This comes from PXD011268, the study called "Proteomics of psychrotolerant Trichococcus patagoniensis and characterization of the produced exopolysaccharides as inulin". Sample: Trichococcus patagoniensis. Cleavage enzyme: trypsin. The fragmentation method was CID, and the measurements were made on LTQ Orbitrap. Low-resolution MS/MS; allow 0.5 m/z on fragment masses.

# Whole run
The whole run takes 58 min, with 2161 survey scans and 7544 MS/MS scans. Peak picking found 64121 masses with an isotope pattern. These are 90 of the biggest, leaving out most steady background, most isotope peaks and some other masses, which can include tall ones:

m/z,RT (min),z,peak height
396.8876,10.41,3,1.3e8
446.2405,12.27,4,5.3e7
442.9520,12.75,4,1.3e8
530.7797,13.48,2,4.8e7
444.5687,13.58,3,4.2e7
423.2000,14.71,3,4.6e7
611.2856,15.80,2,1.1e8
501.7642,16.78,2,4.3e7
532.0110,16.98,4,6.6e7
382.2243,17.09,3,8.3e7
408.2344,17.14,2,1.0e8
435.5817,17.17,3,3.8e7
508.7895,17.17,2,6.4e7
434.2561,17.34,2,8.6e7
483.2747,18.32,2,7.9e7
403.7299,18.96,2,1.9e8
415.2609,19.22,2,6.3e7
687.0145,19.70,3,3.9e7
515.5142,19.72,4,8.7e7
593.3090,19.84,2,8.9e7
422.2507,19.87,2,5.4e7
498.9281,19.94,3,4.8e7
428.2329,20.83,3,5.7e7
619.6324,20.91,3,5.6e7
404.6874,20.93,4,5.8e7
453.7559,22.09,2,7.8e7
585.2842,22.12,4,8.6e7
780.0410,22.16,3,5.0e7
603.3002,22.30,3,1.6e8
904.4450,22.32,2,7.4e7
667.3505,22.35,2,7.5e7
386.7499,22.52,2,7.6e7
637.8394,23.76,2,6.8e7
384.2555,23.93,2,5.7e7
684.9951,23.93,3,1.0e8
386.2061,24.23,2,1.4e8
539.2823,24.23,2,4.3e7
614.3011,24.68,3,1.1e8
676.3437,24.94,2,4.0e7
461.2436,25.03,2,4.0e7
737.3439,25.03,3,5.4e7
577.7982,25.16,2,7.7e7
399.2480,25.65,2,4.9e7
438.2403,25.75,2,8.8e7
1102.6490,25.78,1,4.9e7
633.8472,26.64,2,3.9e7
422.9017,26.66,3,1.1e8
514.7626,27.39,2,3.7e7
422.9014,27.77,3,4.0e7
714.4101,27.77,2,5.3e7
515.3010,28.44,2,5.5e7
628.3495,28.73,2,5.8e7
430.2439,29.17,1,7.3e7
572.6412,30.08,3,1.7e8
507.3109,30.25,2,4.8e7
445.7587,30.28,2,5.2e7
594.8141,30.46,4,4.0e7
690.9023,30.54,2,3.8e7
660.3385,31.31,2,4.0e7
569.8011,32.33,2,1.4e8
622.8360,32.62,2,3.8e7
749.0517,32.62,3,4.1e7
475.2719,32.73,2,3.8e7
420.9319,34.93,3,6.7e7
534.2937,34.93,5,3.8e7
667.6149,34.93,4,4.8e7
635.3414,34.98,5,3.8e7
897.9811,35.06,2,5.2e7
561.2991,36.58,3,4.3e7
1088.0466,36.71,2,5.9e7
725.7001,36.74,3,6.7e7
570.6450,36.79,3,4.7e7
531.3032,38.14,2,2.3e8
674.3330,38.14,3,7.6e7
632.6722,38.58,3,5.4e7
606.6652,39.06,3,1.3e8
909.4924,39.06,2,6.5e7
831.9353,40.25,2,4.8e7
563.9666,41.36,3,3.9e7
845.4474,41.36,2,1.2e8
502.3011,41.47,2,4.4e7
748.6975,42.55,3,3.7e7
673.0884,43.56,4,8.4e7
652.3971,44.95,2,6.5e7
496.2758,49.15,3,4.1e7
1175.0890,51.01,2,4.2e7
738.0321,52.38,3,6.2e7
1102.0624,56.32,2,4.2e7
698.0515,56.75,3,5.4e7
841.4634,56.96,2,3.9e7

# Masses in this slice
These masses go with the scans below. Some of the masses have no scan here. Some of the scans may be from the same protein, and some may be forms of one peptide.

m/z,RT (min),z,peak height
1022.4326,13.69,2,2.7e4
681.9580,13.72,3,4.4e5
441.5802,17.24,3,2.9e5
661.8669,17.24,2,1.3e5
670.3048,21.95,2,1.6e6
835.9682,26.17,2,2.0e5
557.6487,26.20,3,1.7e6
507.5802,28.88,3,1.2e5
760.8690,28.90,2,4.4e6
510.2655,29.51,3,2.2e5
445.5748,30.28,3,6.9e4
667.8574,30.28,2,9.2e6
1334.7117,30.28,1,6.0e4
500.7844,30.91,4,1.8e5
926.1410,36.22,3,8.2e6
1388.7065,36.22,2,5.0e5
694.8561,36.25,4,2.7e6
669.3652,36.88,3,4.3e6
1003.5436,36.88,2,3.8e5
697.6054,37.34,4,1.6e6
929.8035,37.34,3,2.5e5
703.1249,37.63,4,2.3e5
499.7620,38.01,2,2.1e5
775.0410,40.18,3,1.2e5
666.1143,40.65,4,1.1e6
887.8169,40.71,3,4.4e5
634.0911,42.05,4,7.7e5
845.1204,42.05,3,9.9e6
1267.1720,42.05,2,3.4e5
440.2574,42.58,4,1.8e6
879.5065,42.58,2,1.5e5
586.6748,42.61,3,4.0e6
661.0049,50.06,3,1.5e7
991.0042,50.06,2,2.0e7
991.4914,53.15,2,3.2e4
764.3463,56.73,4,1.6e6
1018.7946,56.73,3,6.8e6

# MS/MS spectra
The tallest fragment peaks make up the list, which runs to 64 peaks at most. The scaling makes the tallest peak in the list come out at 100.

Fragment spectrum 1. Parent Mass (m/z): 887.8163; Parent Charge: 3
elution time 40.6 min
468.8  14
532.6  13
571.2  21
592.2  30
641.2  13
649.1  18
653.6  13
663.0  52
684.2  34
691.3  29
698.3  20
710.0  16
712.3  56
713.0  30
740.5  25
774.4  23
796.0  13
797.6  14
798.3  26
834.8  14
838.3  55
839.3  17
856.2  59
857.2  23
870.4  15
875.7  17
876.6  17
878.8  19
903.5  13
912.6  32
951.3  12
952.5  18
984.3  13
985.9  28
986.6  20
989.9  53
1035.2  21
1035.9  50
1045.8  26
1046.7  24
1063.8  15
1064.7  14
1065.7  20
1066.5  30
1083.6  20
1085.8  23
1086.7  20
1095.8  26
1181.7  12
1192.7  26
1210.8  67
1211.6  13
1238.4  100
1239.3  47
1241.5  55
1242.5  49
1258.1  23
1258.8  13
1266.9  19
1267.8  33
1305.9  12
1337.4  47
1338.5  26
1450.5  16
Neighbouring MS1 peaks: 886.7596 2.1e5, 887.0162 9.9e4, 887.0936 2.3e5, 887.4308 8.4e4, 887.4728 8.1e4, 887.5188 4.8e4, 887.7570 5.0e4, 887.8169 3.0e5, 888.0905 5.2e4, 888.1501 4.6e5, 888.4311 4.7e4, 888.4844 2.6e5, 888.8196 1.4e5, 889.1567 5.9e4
Candidate peptides:
1. KLTEVLGDKVQIVGDDLFVTNTEK (0.99)
Assigned peaks:
592.2,y5
691.3,y6 +V
838.3,y7 +F
951.3,y8 +L
1238.4,y11 +GDD
1337.4,y12 +V
1450.5,y13 +I
641.2,y17^3+
989.9,y18^2+ +G
1045.8,y19^2+ +L
1095.8,y20^2+ +V
1210.8,y22^2+ +TE
1266.9,y23^2+ +L
571.2,b5
684.2,b6 +L
984.3,b9 +GDK
1083.6,b10 +V
663.0,b12^2+ +QI
712.3,b13^2+ +V
798.3,b15^2+ +GD
912.6,b17^2+ +DL
985.9,b18^2+ +F
1035.9,b19^2+ +V
1085.8,b20^2+ +T
856.2,b16^2+ or b8
903.5,y16^2+ or b17-18^2+
1066.5,y9 or b10-17
1258.1,b23^2+ or y23-18^2+
1239.3,y11 isotope
1338.5,y12 isotope

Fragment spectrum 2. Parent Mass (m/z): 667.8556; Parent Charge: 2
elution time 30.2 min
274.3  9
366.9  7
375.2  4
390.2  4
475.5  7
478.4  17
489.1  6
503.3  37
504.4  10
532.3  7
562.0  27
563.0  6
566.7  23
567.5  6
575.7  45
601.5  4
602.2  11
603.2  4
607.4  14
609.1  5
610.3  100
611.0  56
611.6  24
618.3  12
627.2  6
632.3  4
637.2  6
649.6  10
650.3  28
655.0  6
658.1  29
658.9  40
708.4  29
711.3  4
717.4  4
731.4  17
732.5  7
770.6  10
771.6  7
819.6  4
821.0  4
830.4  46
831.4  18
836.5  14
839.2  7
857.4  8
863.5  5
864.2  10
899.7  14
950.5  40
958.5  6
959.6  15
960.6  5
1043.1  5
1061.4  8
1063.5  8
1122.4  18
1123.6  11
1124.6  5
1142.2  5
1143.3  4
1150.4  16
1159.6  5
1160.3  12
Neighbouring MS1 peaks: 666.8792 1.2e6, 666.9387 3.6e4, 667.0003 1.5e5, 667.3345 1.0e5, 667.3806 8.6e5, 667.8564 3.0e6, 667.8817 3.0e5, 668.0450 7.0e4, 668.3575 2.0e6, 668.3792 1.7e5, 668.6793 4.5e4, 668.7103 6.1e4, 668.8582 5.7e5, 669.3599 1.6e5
Candidate peptides:
1. ALSLNQTEGFVR (0.99)
Assigned peaks:
274.3,y2 +VR
478.4,y4 +GF
607.4,y5 +E
708.4,y6 +T
836.5,y7 +Q
950.5,y8 +N
1063.5,y9 +L
532.3,y9^2+
575.7,y10^2+ +S
632.3,y11^2+ +L
857.4,b8
1061.4,b10 +GF
610.3,b6-17
658.9,prec-18^2+

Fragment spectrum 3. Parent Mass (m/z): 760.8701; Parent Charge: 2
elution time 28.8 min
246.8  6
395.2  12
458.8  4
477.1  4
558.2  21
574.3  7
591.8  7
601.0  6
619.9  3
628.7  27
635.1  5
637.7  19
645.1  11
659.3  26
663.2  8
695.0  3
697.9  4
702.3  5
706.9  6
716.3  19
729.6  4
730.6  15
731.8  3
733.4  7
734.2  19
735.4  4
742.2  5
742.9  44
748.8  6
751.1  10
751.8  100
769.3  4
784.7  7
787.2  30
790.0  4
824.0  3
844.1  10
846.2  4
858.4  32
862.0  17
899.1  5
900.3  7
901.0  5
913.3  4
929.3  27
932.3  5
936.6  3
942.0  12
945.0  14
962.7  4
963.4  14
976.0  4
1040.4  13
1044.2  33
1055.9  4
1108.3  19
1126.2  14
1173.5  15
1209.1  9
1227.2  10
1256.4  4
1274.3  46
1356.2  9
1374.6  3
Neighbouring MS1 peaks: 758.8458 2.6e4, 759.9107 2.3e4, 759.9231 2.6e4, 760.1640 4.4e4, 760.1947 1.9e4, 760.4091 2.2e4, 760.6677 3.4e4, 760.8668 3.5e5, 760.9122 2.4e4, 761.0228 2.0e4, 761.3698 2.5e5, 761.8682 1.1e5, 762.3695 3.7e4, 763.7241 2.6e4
Candidate peptides:
1. VFTEDAAQTYTFK (0.99)
Assigned peaks:
395.2,y3 +TFK
558.2,y4 +Y
659.3,y5 +T
787.2,y6 +Q
858.4,y7 +A
929.3,y8 +A
1044.2,y9 +D
1173.5,y10 +E
1274.3,y11 +T
637.7,y11^2+
477.1,b4
663.2,b6 +DA
734.2,b7 +A
963.4,b9 +QT
1126.2,b10 +Y
1227.2,b11 +T
1374.6,b12 +F
769.3,y6-18
1256.4,y11-18
628.7,y11-18^2+
645.1,b6-18
716.3,b7-18
844.1,b8-18
1108.3,b10-18
751.8,prec-18^2+

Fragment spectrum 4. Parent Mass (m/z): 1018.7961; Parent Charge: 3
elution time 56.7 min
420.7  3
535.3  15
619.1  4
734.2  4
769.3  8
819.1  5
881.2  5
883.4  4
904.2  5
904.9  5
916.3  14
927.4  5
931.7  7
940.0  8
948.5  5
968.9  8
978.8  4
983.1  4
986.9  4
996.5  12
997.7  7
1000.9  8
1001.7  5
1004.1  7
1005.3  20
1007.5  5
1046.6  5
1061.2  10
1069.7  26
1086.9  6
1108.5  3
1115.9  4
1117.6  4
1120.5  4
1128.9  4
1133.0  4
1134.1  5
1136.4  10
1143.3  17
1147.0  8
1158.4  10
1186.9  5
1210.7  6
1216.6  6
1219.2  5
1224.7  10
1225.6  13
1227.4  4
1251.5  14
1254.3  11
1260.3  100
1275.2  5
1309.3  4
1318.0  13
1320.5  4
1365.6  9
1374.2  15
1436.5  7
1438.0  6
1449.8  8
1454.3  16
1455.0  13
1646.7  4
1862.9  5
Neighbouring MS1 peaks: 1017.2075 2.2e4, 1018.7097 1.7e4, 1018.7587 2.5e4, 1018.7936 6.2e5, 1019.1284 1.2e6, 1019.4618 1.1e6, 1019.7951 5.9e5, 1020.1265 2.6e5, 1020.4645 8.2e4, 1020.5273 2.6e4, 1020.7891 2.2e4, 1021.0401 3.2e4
Candidate peptides:
1. GVYDLADSGEGEKTVDEMIEFYADLC(cam)K (0.99)
Assigned peaks:
535.3,y4
769.3,y6 +YA
916.3,y7 +F
1158.4,y9 +IE
931.7,y15^2+
1117.6,y19^2+
1254.3,y22^2+ +ADS
1449.8,y25^2+ +YDL
619.1,b6
734.2,b7 +D
1007.5,b10 +SGE
819.1,b16^2+
883.4,b17^2+ +E
1005.3,b19^2+ +MI
1069.7,b20^2+ +E
1143.3,b21^2+ +F
1224.7,b22^2+ +Y
1260.3,b23^2+ +A
1318.0,b24^2+ +D
1454.3,b26^2+ +LC(cam)
986.9,y16-18^2+
1108.5,y19-18^2+
940.0,b18-18^2+
1251.5,b23-18^2+
1365.6,b25-18^2+

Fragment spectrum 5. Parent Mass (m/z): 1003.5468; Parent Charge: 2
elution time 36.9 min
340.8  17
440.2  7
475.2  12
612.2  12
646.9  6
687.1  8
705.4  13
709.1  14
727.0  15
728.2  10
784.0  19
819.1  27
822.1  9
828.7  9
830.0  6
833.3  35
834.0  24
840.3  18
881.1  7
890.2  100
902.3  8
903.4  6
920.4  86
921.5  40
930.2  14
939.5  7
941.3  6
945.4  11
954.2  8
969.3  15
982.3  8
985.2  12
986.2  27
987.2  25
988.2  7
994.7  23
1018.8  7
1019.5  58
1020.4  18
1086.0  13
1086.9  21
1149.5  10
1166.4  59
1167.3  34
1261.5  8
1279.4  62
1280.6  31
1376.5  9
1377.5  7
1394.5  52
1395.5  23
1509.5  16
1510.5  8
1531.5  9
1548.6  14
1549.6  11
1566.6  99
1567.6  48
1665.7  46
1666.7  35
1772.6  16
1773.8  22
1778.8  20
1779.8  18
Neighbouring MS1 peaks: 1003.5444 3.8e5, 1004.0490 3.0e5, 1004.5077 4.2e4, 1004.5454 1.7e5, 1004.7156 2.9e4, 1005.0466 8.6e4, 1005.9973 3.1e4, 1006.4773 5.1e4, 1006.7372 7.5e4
Candidate peptides:
1. VQIVGDDLFVTNTEKLSK (0.99)
Assigned peaks:
475.2,y4
705.4,y6 +TE
819.1,y7 +N
920.4,y8 +T
1019.5,y9 +V
1166.4,y10 +F
1279.4,y11 +L
1394.5,y12 +D
1509.5,y13 +D
1566.6,y14 +G
784.0,y14^2+
1665.7,y15 +V
833.3,y15^2+
1778.8,y16 +I
890.2,y16^2+
954.2,y17^2+ +Q
340.8,b3 +VQI
440.2,b4 +V
612.2,b6 +GD
727.0,b7 +D
840.3,b8 +L
1531.5,b14
1772.6,b16 +KL
902.3,y8-18
1149.5,y10-17
1261.5,y11-18
1376.5,y12-18
1548.6,y14-18
709.1,b7-18
969.3,b9-18
994.7,prec-18^2+
921.5,y8 isotope
1020.4,y9 isotope
1167.3,y10 isotope
1395.5,y12 isotope
1510.5,y13 isotope
1549.6,y14-18 isotope
1567.6,y14 isotope
1666.7,y15 isotope
1773.8,b16 isotope
1779.8,y16 isotope

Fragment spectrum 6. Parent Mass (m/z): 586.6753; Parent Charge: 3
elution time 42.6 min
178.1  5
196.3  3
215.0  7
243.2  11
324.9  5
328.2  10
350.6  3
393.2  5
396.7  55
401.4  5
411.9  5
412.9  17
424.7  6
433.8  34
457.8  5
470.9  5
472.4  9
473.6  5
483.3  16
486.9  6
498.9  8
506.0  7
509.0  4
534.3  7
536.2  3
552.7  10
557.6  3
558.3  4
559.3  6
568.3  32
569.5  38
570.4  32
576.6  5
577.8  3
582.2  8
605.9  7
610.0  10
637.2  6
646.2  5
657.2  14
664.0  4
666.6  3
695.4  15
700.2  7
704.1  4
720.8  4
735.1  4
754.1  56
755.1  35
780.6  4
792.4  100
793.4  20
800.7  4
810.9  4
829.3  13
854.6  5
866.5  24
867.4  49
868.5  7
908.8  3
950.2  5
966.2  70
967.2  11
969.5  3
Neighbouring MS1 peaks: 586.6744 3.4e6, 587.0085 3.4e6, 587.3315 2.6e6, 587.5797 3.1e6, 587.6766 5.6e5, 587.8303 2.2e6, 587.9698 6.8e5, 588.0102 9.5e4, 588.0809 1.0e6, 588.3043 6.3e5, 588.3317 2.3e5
Candidate peptides:
1. HIFAIGDIVPGVALAHK (0.98)
Assigned peaks:
695.4,y7
792.4,y8 +P
396.7,y8^2+
810.9,y16^2+
582.2,b5
867.4,b8 +GDI
966.2,b9 +V
610.0,b12^2+ +PGV
754.1,b7 or y15^2+
793.4,y8 isotope
868.5,b8 isotope
967.2,b9 isotope

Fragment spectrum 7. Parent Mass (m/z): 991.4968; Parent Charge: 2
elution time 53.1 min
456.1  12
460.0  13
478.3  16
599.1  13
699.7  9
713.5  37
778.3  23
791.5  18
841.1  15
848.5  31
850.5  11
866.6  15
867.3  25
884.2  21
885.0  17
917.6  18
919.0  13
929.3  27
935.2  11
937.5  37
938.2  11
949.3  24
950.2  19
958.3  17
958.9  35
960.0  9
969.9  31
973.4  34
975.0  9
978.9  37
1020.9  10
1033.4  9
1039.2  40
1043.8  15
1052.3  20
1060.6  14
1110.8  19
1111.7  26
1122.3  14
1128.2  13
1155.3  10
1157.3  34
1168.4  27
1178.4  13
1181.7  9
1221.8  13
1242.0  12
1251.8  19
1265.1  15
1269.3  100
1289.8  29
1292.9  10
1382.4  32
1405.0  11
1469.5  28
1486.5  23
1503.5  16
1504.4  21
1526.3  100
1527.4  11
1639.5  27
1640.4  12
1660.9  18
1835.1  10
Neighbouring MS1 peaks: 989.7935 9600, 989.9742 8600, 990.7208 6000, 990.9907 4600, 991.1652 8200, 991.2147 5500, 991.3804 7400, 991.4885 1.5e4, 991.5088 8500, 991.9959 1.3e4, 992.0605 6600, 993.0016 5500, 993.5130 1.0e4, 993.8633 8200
Candidate peptides:
1. VN(deam)QIGSLTETFEAIEMAK (0.45)
2. VNQ(deam)IGSLTETFEAIEMAK (0.40)
3. VNQIGSLTETFEAIEMAK with an M+1 precursor (0.10)
Assigned peaks for the leading candidate:
938.2,y8
1039.2,y9 +T
1168.4,y10 +E
1269.3,y11 +T
1382.4,y12 +L
1469.5,y13 +S
1526.3,y14 +G
1639.5,y15 +I
884.2,y16^2+ +Q
456.1,b4
1504.4,b14
460.0,y4-18
1486.5,b14-18
1527.4,y14 isotope
1640.4,y15 isotope

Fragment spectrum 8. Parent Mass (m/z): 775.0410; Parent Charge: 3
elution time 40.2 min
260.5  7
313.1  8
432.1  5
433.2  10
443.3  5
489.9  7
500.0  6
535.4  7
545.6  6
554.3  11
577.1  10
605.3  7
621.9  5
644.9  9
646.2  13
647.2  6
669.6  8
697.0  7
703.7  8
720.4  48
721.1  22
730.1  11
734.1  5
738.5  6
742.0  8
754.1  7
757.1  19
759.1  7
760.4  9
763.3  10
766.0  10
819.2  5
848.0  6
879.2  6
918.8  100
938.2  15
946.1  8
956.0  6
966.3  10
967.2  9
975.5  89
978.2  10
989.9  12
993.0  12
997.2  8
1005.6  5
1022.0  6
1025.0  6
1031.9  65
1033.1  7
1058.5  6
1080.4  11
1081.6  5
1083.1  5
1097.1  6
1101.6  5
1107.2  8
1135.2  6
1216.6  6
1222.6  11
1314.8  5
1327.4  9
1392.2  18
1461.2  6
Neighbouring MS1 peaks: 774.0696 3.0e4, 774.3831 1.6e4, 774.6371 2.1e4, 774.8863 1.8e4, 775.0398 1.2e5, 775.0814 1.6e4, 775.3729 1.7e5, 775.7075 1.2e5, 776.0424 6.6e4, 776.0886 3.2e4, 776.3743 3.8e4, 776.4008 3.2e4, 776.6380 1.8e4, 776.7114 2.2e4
Candidate peptides:
1. YPIISIEDGLDEN(deam)DWEGTKK (0.95)
Assigned peaks:
433.2,y4
432.1,y7^2+ +DWE
978.2,y8 +N(deam)
1107.2,y9 +E
554.3,y9^2+
1222.6,y10 +D
697.0,y12^2+ +GL
918.8,y16^2+
975.5,y17^2+ +I
1031.9,y18^2+ +I
1101.6,b10
1216.6,b11 +D
946.1,b16^2+
1025.0,b18^2+ +GT

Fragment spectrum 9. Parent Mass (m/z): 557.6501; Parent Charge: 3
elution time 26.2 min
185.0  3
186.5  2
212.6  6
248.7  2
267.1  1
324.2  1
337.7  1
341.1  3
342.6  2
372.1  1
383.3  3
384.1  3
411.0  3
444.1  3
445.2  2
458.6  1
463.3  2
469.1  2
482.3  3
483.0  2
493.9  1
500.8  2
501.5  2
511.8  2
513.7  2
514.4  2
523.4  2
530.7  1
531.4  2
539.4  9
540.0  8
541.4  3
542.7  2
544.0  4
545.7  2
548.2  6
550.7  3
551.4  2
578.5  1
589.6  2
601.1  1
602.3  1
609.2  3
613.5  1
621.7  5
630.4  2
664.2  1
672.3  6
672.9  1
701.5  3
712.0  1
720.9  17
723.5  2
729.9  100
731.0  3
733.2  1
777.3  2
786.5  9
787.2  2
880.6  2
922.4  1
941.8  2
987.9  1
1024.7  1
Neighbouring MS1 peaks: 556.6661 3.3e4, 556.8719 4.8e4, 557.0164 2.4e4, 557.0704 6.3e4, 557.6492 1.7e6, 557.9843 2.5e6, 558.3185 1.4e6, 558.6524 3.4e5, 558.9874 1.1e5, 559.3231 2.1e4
Candidate peptides:
1. VIDSTGGLNLTEVPKK (0.90)
Assigned peaks:
701.5,y6
672.3,y13^2+
729.9,y14^2+ +D
786.5,y15^2+ +I
720.9,y14-18^2+

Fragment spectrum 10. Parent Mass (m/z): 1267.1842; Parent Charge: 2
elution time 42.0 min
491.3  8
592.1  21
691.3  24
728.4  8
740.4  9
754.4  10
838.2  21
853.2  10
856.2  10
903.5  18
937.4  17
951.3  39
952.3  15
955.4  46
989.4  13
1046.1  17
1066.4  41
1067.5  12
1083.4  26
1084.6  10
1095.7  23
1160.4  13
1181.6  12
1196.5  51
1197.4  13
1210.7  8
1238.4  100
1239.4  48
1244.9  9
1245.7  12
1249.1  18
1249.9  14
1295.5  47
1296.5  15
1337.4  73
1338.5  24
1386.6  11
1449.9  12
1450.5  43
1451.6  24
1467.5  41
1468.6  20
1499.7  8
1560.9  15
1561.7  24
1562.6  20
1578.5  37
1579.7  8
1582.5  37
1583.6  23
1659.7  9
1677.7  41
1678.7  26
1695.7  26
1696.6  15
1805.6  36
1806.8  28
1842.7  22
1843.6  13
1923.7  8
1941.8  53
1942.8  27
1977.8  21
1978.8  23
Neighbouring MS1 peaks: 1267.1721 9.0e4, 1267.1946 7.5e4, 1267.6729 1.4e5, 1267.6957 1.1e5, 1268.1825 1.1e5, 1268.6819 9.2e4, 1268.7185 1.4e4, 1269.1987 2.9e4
Against scan 1, the neutral mass is about 128.07 Da lighter. Shared peaks include that scan's y5, y6, y8, y11, y12, y13 and y18^2+. Shifted by that mass: that scan's b9 to 856.2 (b8 here), b10 to 955.4 (b9 here).
Candidate peptides:
1. LTEVLGDKVQIVGDDLFVTNTEK (0.99)
Assigned peaks:
592.1,y5
691.3,y6 +V
951.3,y8 +LF
1238.4,y11 +GDD
1337.4,y12 +V
1450.5,y13 +I
1578.5,y14 +Q
1677.7,y15 +V
1805.6,y16 +K
903.5,y16^2+
1977.8,y18 +GD
989.4,y18^2+
1160.4,y21^2+ +EVL
856.2,b8
955.4,b9 +V
1083.4,b10 +Q
1196.5,b11 +I
1295.5,b12 +V
1467.5,b14 +GD
1582.5,b15 +D
1695.7,b16 +L
1842.7,b17 +F
1941.8,b18 +V
1561.7,y14-17
1659.7,y15-18
937.4,b9-18
838.2,y7 or b8-18
1066.4,y9 or b10-17
952.3,y8 isotope
1084.6,b10 isotope
1197.4,b11 isotope
1239.4,y11 isotope
1296.5,b12 isotope
1338.5,y12 isotope
1451.6,y13 isotope
1468.6,b14 isotope
1562.6,y14-17 isotope
1583.6,b15 isotope
1696.6,b16 isotope
1806.8,y16 isotope
1843.6,b17 isotope
1942.8,b18 isotope
1978.8,y18 isotope

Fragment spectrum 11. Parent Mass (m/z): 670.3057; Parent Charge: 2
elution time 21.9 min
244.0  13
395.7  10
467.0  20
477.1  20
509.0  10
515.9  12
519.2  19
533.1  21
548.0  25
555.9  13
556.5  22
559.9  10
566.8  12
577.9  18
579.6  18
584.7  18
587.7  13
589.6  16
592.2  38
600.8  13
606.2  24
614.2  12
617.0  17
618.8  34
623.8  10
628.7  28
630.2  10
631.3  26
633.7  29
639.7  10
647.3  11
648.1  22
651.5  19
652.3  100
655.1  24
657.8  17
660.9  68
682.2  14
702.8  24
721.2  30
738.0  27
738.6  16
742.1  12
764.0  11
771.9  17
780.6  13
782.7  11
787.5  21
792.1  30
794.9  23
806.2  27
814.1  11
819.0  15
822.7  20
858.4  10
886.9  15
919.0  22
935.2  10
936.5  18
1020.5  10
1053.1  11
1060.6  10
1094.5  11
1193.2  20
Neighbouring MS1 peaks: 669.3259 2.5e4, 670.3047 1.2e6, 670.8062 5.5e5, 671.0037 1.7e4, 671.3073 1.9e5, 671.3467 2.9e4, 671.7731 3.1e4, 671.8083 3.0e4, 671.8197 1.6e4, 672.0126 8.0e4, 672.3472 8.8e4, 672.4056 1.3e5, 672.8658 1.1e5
Candidate peptides:
1. GVYDLADSGEGEK (0.99)
Assigned peaks:
519.2,y5
606.2,y6 +S
721.2,y7 +D
792.1,y8 +A
592.2,y11^2+ +YDL
548.0,b5
618.8,b6 +A
1193.2,b12
660.9,prec-18^2+

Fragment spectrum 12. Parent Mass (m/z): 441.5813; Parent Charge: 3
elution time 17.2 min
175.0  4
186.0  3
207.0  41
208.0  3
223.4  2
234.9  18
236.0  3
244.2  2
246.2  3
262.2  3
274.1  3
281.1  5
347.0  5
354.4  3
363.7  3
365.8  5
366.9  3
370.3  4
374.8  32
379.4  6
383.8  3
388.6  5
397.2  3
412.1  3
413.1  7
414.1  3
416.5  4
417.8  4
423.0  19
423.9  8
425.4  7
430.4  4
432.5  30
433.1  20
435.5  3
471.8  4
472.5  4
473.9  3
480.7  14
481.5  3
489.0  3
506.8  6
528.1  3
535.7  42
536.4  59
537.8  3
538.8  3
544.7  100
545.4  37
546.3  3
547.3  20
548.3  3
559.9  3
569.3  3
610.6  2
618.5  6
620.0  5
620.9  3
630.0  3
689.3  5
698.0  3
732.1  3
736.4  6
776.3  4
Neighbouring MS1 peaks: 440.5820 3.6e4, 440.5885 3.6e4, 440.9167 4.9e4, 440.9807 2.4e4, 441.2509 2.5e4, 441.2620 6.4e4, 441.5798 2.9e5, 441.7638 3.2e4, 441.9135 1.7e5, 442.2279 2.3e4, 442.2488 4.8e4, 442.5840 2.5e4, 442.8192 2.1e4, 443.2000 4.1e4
Candidate peptides:
1. SFQEKGVTVVTK (0.99)
Assigned peaks:
347.0,y3 +VTK
547.3,y5 +TV
480.7,y9^2+
544.7,y10^2+ +Q
234.9,b2 +SF
776.3,b7
207.0,a2
548.3,y5 isotope

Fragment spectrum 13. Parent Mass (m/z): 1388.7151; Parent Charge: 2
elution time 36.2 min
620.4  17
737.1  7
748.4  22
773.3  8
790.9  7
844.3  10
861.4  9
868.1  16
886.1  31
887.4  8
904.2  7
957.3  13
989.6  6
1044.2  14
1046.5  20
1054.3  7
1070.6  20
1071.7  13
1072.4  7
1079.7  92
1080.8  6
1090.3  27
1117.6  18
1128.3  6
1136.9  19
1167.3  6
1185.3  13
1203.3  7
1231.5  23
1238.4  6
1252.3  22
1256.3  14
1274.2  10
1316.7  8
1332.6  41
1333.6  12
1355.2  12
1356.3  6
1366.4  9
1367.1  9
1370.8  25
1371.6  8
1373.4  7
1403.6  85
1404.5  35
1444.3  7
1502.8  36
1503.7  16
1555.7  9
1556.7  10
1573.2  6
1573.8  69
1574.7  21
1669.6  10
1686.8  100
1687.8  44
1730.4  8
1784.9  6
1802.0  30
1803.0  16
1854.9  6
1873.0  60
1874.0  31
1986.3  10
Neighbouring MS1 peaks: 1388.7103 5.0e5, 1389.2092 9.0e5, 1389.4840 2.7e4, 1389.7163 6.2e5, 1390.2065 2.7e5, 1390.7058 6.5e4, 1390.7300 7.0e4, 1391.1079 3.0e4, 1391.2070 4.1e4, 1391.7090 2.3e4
Candidate peptides:
1. SGETEDATIADIAVATNAGQIKTGSLSR (0.99)
Assigned peaks:
620.4,y6
748.4,y7 +K
861.4,y8 +I
989.6,y9 +Q
1046.5,y10 +G
1117.6,y11 +A
1231.5,y12 +N
1332.6,y13 +T
1403.6,y14 +A
1502.8,y15 +V
1573.8,y16 +A
1686.8,y17 +I
1802.0,y18 +D
1873.0,y19 +A
1044.2,y21^2+ +TI
1079.7,y22^2+ +A
1252.3,y25^2+ +TED
1316.7,y26^2+ +E
904.2,b9
1090.3,b11 +AD
1203.3,b12 +I
1373.4,b14 +AV
1555.7,y16-18
1784.9,y18-17
1854.9,y19-18
1128.3,y23-18^2+
773.3,b8-18
957.3,b10-18
1072.4,b11-18
844.3,y8-17 or y17^2+
1333.6,y13 isotope
1404.5,y14 isotope
1503.7,y15 isotope
1574.7,y16 isotope
1687.8,y17 isotope
1803.0,y18 isotope
1874.0,y19 isotope

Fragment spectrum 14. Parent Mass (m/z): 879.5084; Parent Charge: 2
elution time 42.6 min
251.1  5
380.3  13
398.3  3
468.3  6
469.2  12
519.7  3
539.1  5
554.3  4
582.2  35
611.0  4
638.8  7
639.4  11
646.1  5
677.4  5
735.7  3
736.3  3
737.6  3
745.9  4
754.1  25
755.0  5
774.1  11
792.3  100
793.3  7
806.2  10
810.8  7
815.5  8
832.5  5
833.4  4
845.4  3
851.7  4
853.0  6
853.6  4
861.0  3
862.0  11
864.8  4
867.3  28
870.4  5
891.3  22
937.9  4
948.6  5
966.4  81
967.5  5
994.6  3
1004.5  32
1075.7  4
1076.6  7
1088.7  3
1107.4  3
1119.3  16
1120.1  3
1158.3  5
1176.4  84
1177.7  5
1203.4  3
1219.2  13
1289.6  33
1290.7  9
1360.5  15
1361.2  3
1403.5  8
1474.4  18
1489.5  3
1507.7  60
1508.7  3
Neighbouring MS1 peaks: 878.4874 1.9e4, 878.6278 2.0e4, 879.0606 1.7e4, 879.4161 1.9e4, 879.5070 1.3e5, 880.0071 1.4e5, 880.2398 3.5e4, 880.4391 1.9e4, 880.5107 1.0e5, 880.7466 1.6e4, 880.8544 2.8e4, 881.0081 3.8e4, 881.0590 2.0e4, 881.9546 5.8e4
The same neutral mass as scan 6, at another charge and at about the same time. The peaks in common include that scan's b5, b8, b9, y8 and y16^2+.
Candidate peptides:
1. HIFAIGDIVPGVALAHK (0.99)
Assigned peaks:
539.1,y5
792.3,y8 +PGV
891.3,y9 +V
1004.5,y10 +I
1119.3,y11 +D
1176.4,y12 +G
1289.6,y13 +I
1360.5,y14 +A
1507.7,y15 +F
810.8,y16^2+ +I
251.1,b2 +HI
469.2,b4 +FA
582.2,b5 +I
639.4,b6 +G
754.1,b7 +D
867.3,b8 +I
966.4,b9 +V
1403.5,b14
1474.4,b15 +A
806.2,b16^2+ +H
736.3,b7-18
870.4,prec-18^2+
755.0,b7 isotope
793.3,y8 isotope
967.5,b9 isotope
1120.1,y11 isotope
1508.7,y15 isotope

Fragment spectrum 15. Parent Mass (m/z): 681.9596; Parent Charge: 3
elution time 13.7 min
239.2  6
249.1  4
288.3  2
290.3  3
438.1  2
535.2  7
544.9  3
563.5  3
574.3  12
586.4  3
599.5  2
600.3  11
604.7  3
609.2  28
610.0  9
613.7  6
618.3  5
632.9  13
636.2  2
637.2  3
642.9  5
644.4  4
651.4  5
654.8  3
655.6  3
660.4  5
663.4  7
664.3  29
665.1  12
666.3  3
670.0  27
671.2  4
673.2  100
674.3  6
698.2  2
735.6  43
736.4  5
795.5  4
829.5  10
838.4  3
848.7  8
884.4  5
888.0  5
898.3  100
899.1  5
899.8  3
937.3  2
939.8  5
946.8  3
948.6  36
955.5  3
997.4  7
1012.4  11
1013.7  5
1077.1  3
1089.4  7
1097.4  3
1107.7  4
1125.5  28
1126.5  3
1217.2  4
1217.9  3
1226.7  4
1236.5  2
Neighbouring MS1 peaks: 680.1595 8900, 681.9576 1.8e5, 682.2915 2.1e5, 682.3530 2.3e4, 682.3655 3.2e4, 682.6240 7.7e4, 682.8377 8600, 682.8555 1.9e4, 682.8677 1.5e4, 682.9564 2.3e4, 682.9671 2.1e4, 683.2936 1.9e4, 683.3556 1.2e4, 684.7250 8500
Candidate peptides:
1. NHVDSADSEEKEEPEVTE (0.90)
Assigned peaks:
249.1,y2 +TE
574.3,y5 +PEV
1089.4,y9
955.5,b9
735.6,b13^2+
848.7,b15^2+ +PE
898.3,b16^2+ +V
948.6,b17^2+ +T
632.9,b17^3+
535.2,b5-18

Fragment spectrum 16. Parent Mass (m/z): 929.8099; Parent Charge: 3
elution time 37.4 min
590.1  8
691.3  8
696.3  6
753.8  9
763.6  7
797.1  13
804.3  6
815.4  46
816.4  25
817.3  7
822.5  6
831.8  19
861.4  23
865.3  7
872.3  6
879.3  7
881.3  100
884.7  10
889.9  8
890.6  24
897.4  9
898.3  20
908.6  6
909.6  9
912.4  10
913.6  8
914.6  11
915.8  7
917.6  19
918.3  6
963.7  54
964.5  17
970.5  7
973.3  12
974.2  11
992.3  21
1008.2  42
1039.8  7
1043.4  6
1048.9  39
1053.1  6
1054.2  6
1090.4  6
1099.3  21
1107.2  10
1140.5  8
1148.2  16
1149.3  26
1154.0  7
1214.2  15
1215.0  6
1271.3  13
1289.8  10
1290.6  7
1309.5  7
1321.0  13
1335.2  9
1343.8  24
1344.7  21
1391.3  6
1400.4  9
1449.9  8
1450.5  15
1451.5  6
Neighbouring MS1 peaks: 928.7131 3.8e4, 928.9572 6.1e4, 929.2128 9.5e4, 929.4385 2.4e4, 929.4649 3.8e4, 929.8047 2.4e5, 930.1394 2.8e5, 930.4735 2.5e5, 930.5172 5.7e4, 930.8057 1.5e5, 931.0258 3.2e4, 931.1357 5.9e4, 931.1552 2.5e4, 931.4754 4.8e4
Candidate peptides:
1. ALISAGHHYQEALDSSVFGITTENVK (0.90)
Assigned peaks:
590.1,y5
691.3,y6 +T
804.3,y7 +I
861.4,y8 +G
1008.2,y9 +F
696.3,b13^2+
753.8,b14^2+ +D
890.6,b17^2+ +SSV
963.7,b18^2+ +F
1048.9,b20^2+ +GI
1321.0,b25^2+
881.3,b25^3+

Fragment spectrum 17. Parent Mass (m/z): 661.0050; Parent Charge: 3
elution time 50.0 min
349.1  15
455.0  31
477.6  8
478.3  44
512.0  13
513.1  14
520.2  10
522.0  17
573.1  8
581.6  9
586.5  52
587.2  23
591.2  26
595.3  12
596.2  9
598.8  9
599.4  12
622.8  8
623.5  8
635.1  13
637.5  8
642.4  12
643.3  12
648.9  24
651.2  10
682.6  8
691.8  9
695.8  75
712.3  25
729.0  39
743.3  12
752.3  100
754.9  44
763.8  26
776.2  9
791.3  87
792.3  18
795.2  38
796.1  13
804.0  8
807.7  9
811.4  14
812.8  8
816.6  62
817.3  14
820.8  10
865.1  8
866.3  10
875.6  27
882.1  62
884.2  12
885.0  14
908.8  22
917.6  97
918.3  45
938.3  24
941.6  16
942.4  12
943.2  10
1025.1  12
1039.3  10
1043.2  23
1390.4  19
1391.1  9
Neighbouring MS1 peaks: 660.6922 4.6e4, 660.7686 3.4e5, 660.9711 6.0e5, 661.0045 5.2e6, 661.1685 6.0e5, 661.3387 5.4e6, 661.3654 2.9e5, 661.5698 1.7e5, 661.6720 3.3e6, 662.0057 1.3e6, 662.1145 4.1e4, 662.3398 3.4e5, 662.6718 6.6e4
Candidate peptides:
1. VNQIGSLTETFEAIEMAK (0.99)
Assigned peaks:
349.1,y3 +MAK
478.3,y4 +E
591.2,y5 +I
791.3,y7 +EA
938.3,y8 +F
1039.3,y9 +T
520.2,y9^2+
635.1,y11^2+ +TE
691.8,y12^2+ +L
763.8,y14^2+ +GS
820.8,y15^2+ +I
884.2,y16^2+ +Q
941.6,y17^2+ +N
455.0,b4
512.0,b5 +G
712.3,b7 +SL
1043.2,b10 +TET
522.0,b10^2+
1390.4,b13 +FEA
695.8,b13^2+
752.3,b14^2+ +I
816.6,b15^2+ +E
882.1,b16^2+ +M
917.6,b17^2+ +A
573.1,y5-18
682.6,y12-18^2+
754.9,y14-18^2+
513.1,b10-18^2+
651.2,b12-18^2+
743.3,b14-18^2+
908.8,b17-18^2+
792.3,y7 isotope

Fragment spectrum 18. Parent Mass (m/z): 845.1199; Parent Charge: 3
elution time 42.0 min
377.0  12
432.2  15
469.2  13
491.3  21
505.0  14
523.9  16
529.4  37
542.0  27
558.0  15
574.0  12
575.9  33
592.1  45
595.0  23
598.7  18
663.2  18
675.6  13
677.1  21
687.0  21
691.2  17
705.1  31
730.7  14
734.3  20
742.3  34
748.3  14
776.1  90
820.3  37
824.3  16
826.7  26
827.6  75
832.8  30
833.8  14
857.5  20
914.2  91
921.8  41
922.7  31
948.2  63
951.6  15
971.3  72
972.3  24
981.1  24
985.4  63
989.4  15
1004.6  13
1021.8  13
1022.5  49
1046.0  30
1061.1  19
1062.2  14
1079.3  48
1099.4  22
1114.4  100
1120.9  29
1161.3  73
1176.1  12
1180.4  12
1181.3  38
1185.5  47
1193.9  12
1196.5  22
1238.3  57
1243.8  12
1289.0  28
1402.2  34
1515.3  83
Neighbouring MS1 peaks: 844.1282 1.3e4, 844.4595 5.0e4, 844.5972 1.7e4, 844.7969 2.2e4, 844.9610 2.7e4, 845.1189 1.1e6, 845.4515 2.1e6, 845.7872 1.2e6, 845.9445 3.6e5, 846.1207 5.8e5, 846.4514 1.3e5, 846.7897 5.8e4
Same neutral mass as scan 10, in a different charge state and at about the same time. Shared peaks include scan 10's b11, y5, y6, y11 and y18^2+.
Candidate peptides:
1. LTEVLGDKVQIVGDDLFVTNTEK (0.99)
Assigned peaks:
377.0,y3 +TEK
491.3,y4 +N
592.1,y5 +T
691.2,y6 +V
1181.3,y10
1238.3,y11 +G
989.4,y18^2+
1046.0,y19^2+ +L
730.7,y20^3+ +V
1196.5,b11
598.7,b11^2+
677.1,b13^2+ +VG
734.3,b14^2+ +D
921.8,b17^2+ +DLF
971.3,b18^2+ +V
1022.5,b19^2+ +T
1079.3,b20^2+ +N
1193.9,b22^2+ +TE

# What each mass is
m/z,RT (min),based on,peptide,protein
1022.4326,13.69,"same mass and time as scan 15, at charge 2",NHVDSADSEEKEEPEVTE,CBS domain containing-hemolysin-like protein (A0A2T5IQU8)
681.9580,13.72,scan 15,NHVDSADSEEKEEPEVTE,CBS domain containing-hemolysin-like protein (A0A2T5IQU8)
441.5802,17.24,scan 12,SFQEKGVTVVTK,Dihydrolipoyl dehydrogenase (A0A2T5IRC5)
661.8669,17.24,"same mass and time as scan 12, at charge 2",SFQEKGVTVVTK,Dihydrolipoyl dehydrogenase (A0A2T5IRC5)
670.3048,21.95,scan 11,GVYDLADSGEGEK,eno
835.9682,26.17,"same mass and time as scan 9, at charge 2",VIDSTGGLNLTEVPKK,Dihydrolipoyl dehydrogenase (A0A2T5IRC5)
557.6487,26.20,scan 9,VIDSTGGLNLTEVPKK,Dihydrolipoyl dehydrogenase (A0A2T5IRC5)
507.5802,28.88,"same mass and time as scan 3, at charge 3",VFTEDAAQTYTFK,Dihydrolipoyl dehydrogenase (A0A2T5IRC5)
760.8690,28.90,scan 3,VFTEDAAQTYTFK,Dihydrolipoyl dehydrogenase (A0A2T5IRC5)
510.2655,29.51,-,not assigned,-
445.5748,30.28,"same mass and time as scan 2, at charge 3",ALSLNQTEGFVR,Dihydrolipoyl dehydrogenase (A0A2T5IRC5)
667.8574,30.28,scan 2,ALSLNQTEGFVR,Dihydrolipoyl dehydrogenase (A0A2T5IRC5)
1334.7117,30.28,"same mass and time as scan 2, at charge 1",ALSLNQTEGFVR,Dihydrolipoyl dehydrogenase (A0A2T5IRC5)
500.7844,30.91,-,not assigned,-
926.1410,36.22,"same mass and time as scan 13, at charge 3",SGETEDATIADIAVATNAGQIKTGSLSR,eno
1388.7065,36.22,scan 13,SGETEDATIADIAVATNAGQIKTGSLSR,eno
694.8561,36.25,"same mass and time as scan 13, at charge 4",SGETEDATIADIAVATNAGQIKTGSLSR,eno
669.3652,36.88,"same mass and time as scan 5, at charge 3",VQIVGDDLFVTNTEKLSK,eno
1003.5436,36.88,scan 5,VQIVGDDLFVTNTEKLSK,eno
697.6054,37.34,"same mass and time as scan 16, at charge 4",ALISAGHHYQEALDSSVFGITTENVK,Dihydrolipoyl dehydrogenase (A0A2T5IRC5)
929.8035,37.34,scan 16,ALISAGHHYQEALDSSVFGITTENVK,Dihydrolipoyl dehydrogenase (A0A2T5IRC5)
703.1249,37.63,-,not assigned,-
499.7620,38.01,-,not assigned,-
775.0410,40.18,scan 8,YPIISIEDGLDEN(deam)DWEGTKK,eno
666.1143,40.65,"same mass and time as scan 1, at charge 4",KLTEVLGDKVQIVGDDLFVTNTEK,eno
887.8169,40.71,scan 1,KLTEVLGDKVQIVGDDLFVTNTEK,eno
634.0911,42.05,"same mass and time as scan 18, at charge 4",LTEVLGDKVQIVGDDLFVTNTEK,eno
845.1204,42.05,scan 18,LTEVLGDKVQIVGDDLFVTNTEK,eno
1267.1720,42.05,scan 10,LTEVLGDKVQIVGDDLFVTNTEK,eno
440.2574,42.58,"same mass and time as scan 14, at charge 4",HIFAIGDIVPGVALAHK,Dihydrolipoyl dehydrogenase (A0A2T5IRC5)
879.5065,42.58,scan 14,HIFAIGDIVPGVALAHK,Dihydrolipoyl dehydrogenase (A0A2T5IRC5)
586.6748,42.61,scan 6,HIFAIGDIVPGVALAHK,Dihydrolipoyl dehydrogenase (A0A2T5IRC5)
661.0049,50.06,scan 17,VNQIGSLTETFEAIEMAK,eno
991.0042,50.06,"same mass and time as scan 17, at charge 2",VNQIGSLTETFEAIEMAK,eno
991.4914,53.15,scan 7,VN(deam)QIGSLTETFEAIEMAK (modification uncertain),eno
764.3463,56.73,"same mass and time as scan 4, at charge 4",GVYDLADSGEGEKTVDEMIEFYADLC(cam)K,eno
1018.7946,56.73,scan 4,GVYDLADSGEGEKTVDEMIEFYADLC(cam)K,eno

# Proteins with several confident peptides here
- Scans 1, 4, 5, 7, 8, 10, 11, 13, 17 and 18: 8 peptides of Enolase (eno, A0A2T5IN80). These scans cover residues 254-280, 282-327, 341-358 and 370-397 of its 432 residues.
- Scans 2, 3, 6, 9, 12, 14 and 16: 6 peptides of Dihydrolipoyl dehydrogenase (C8U37_101220, A0A2T5IRC5). These scans cover residues 57-82, 130-142, 164-179, 227-238, 309-325 and 389-400 of its 468 residues.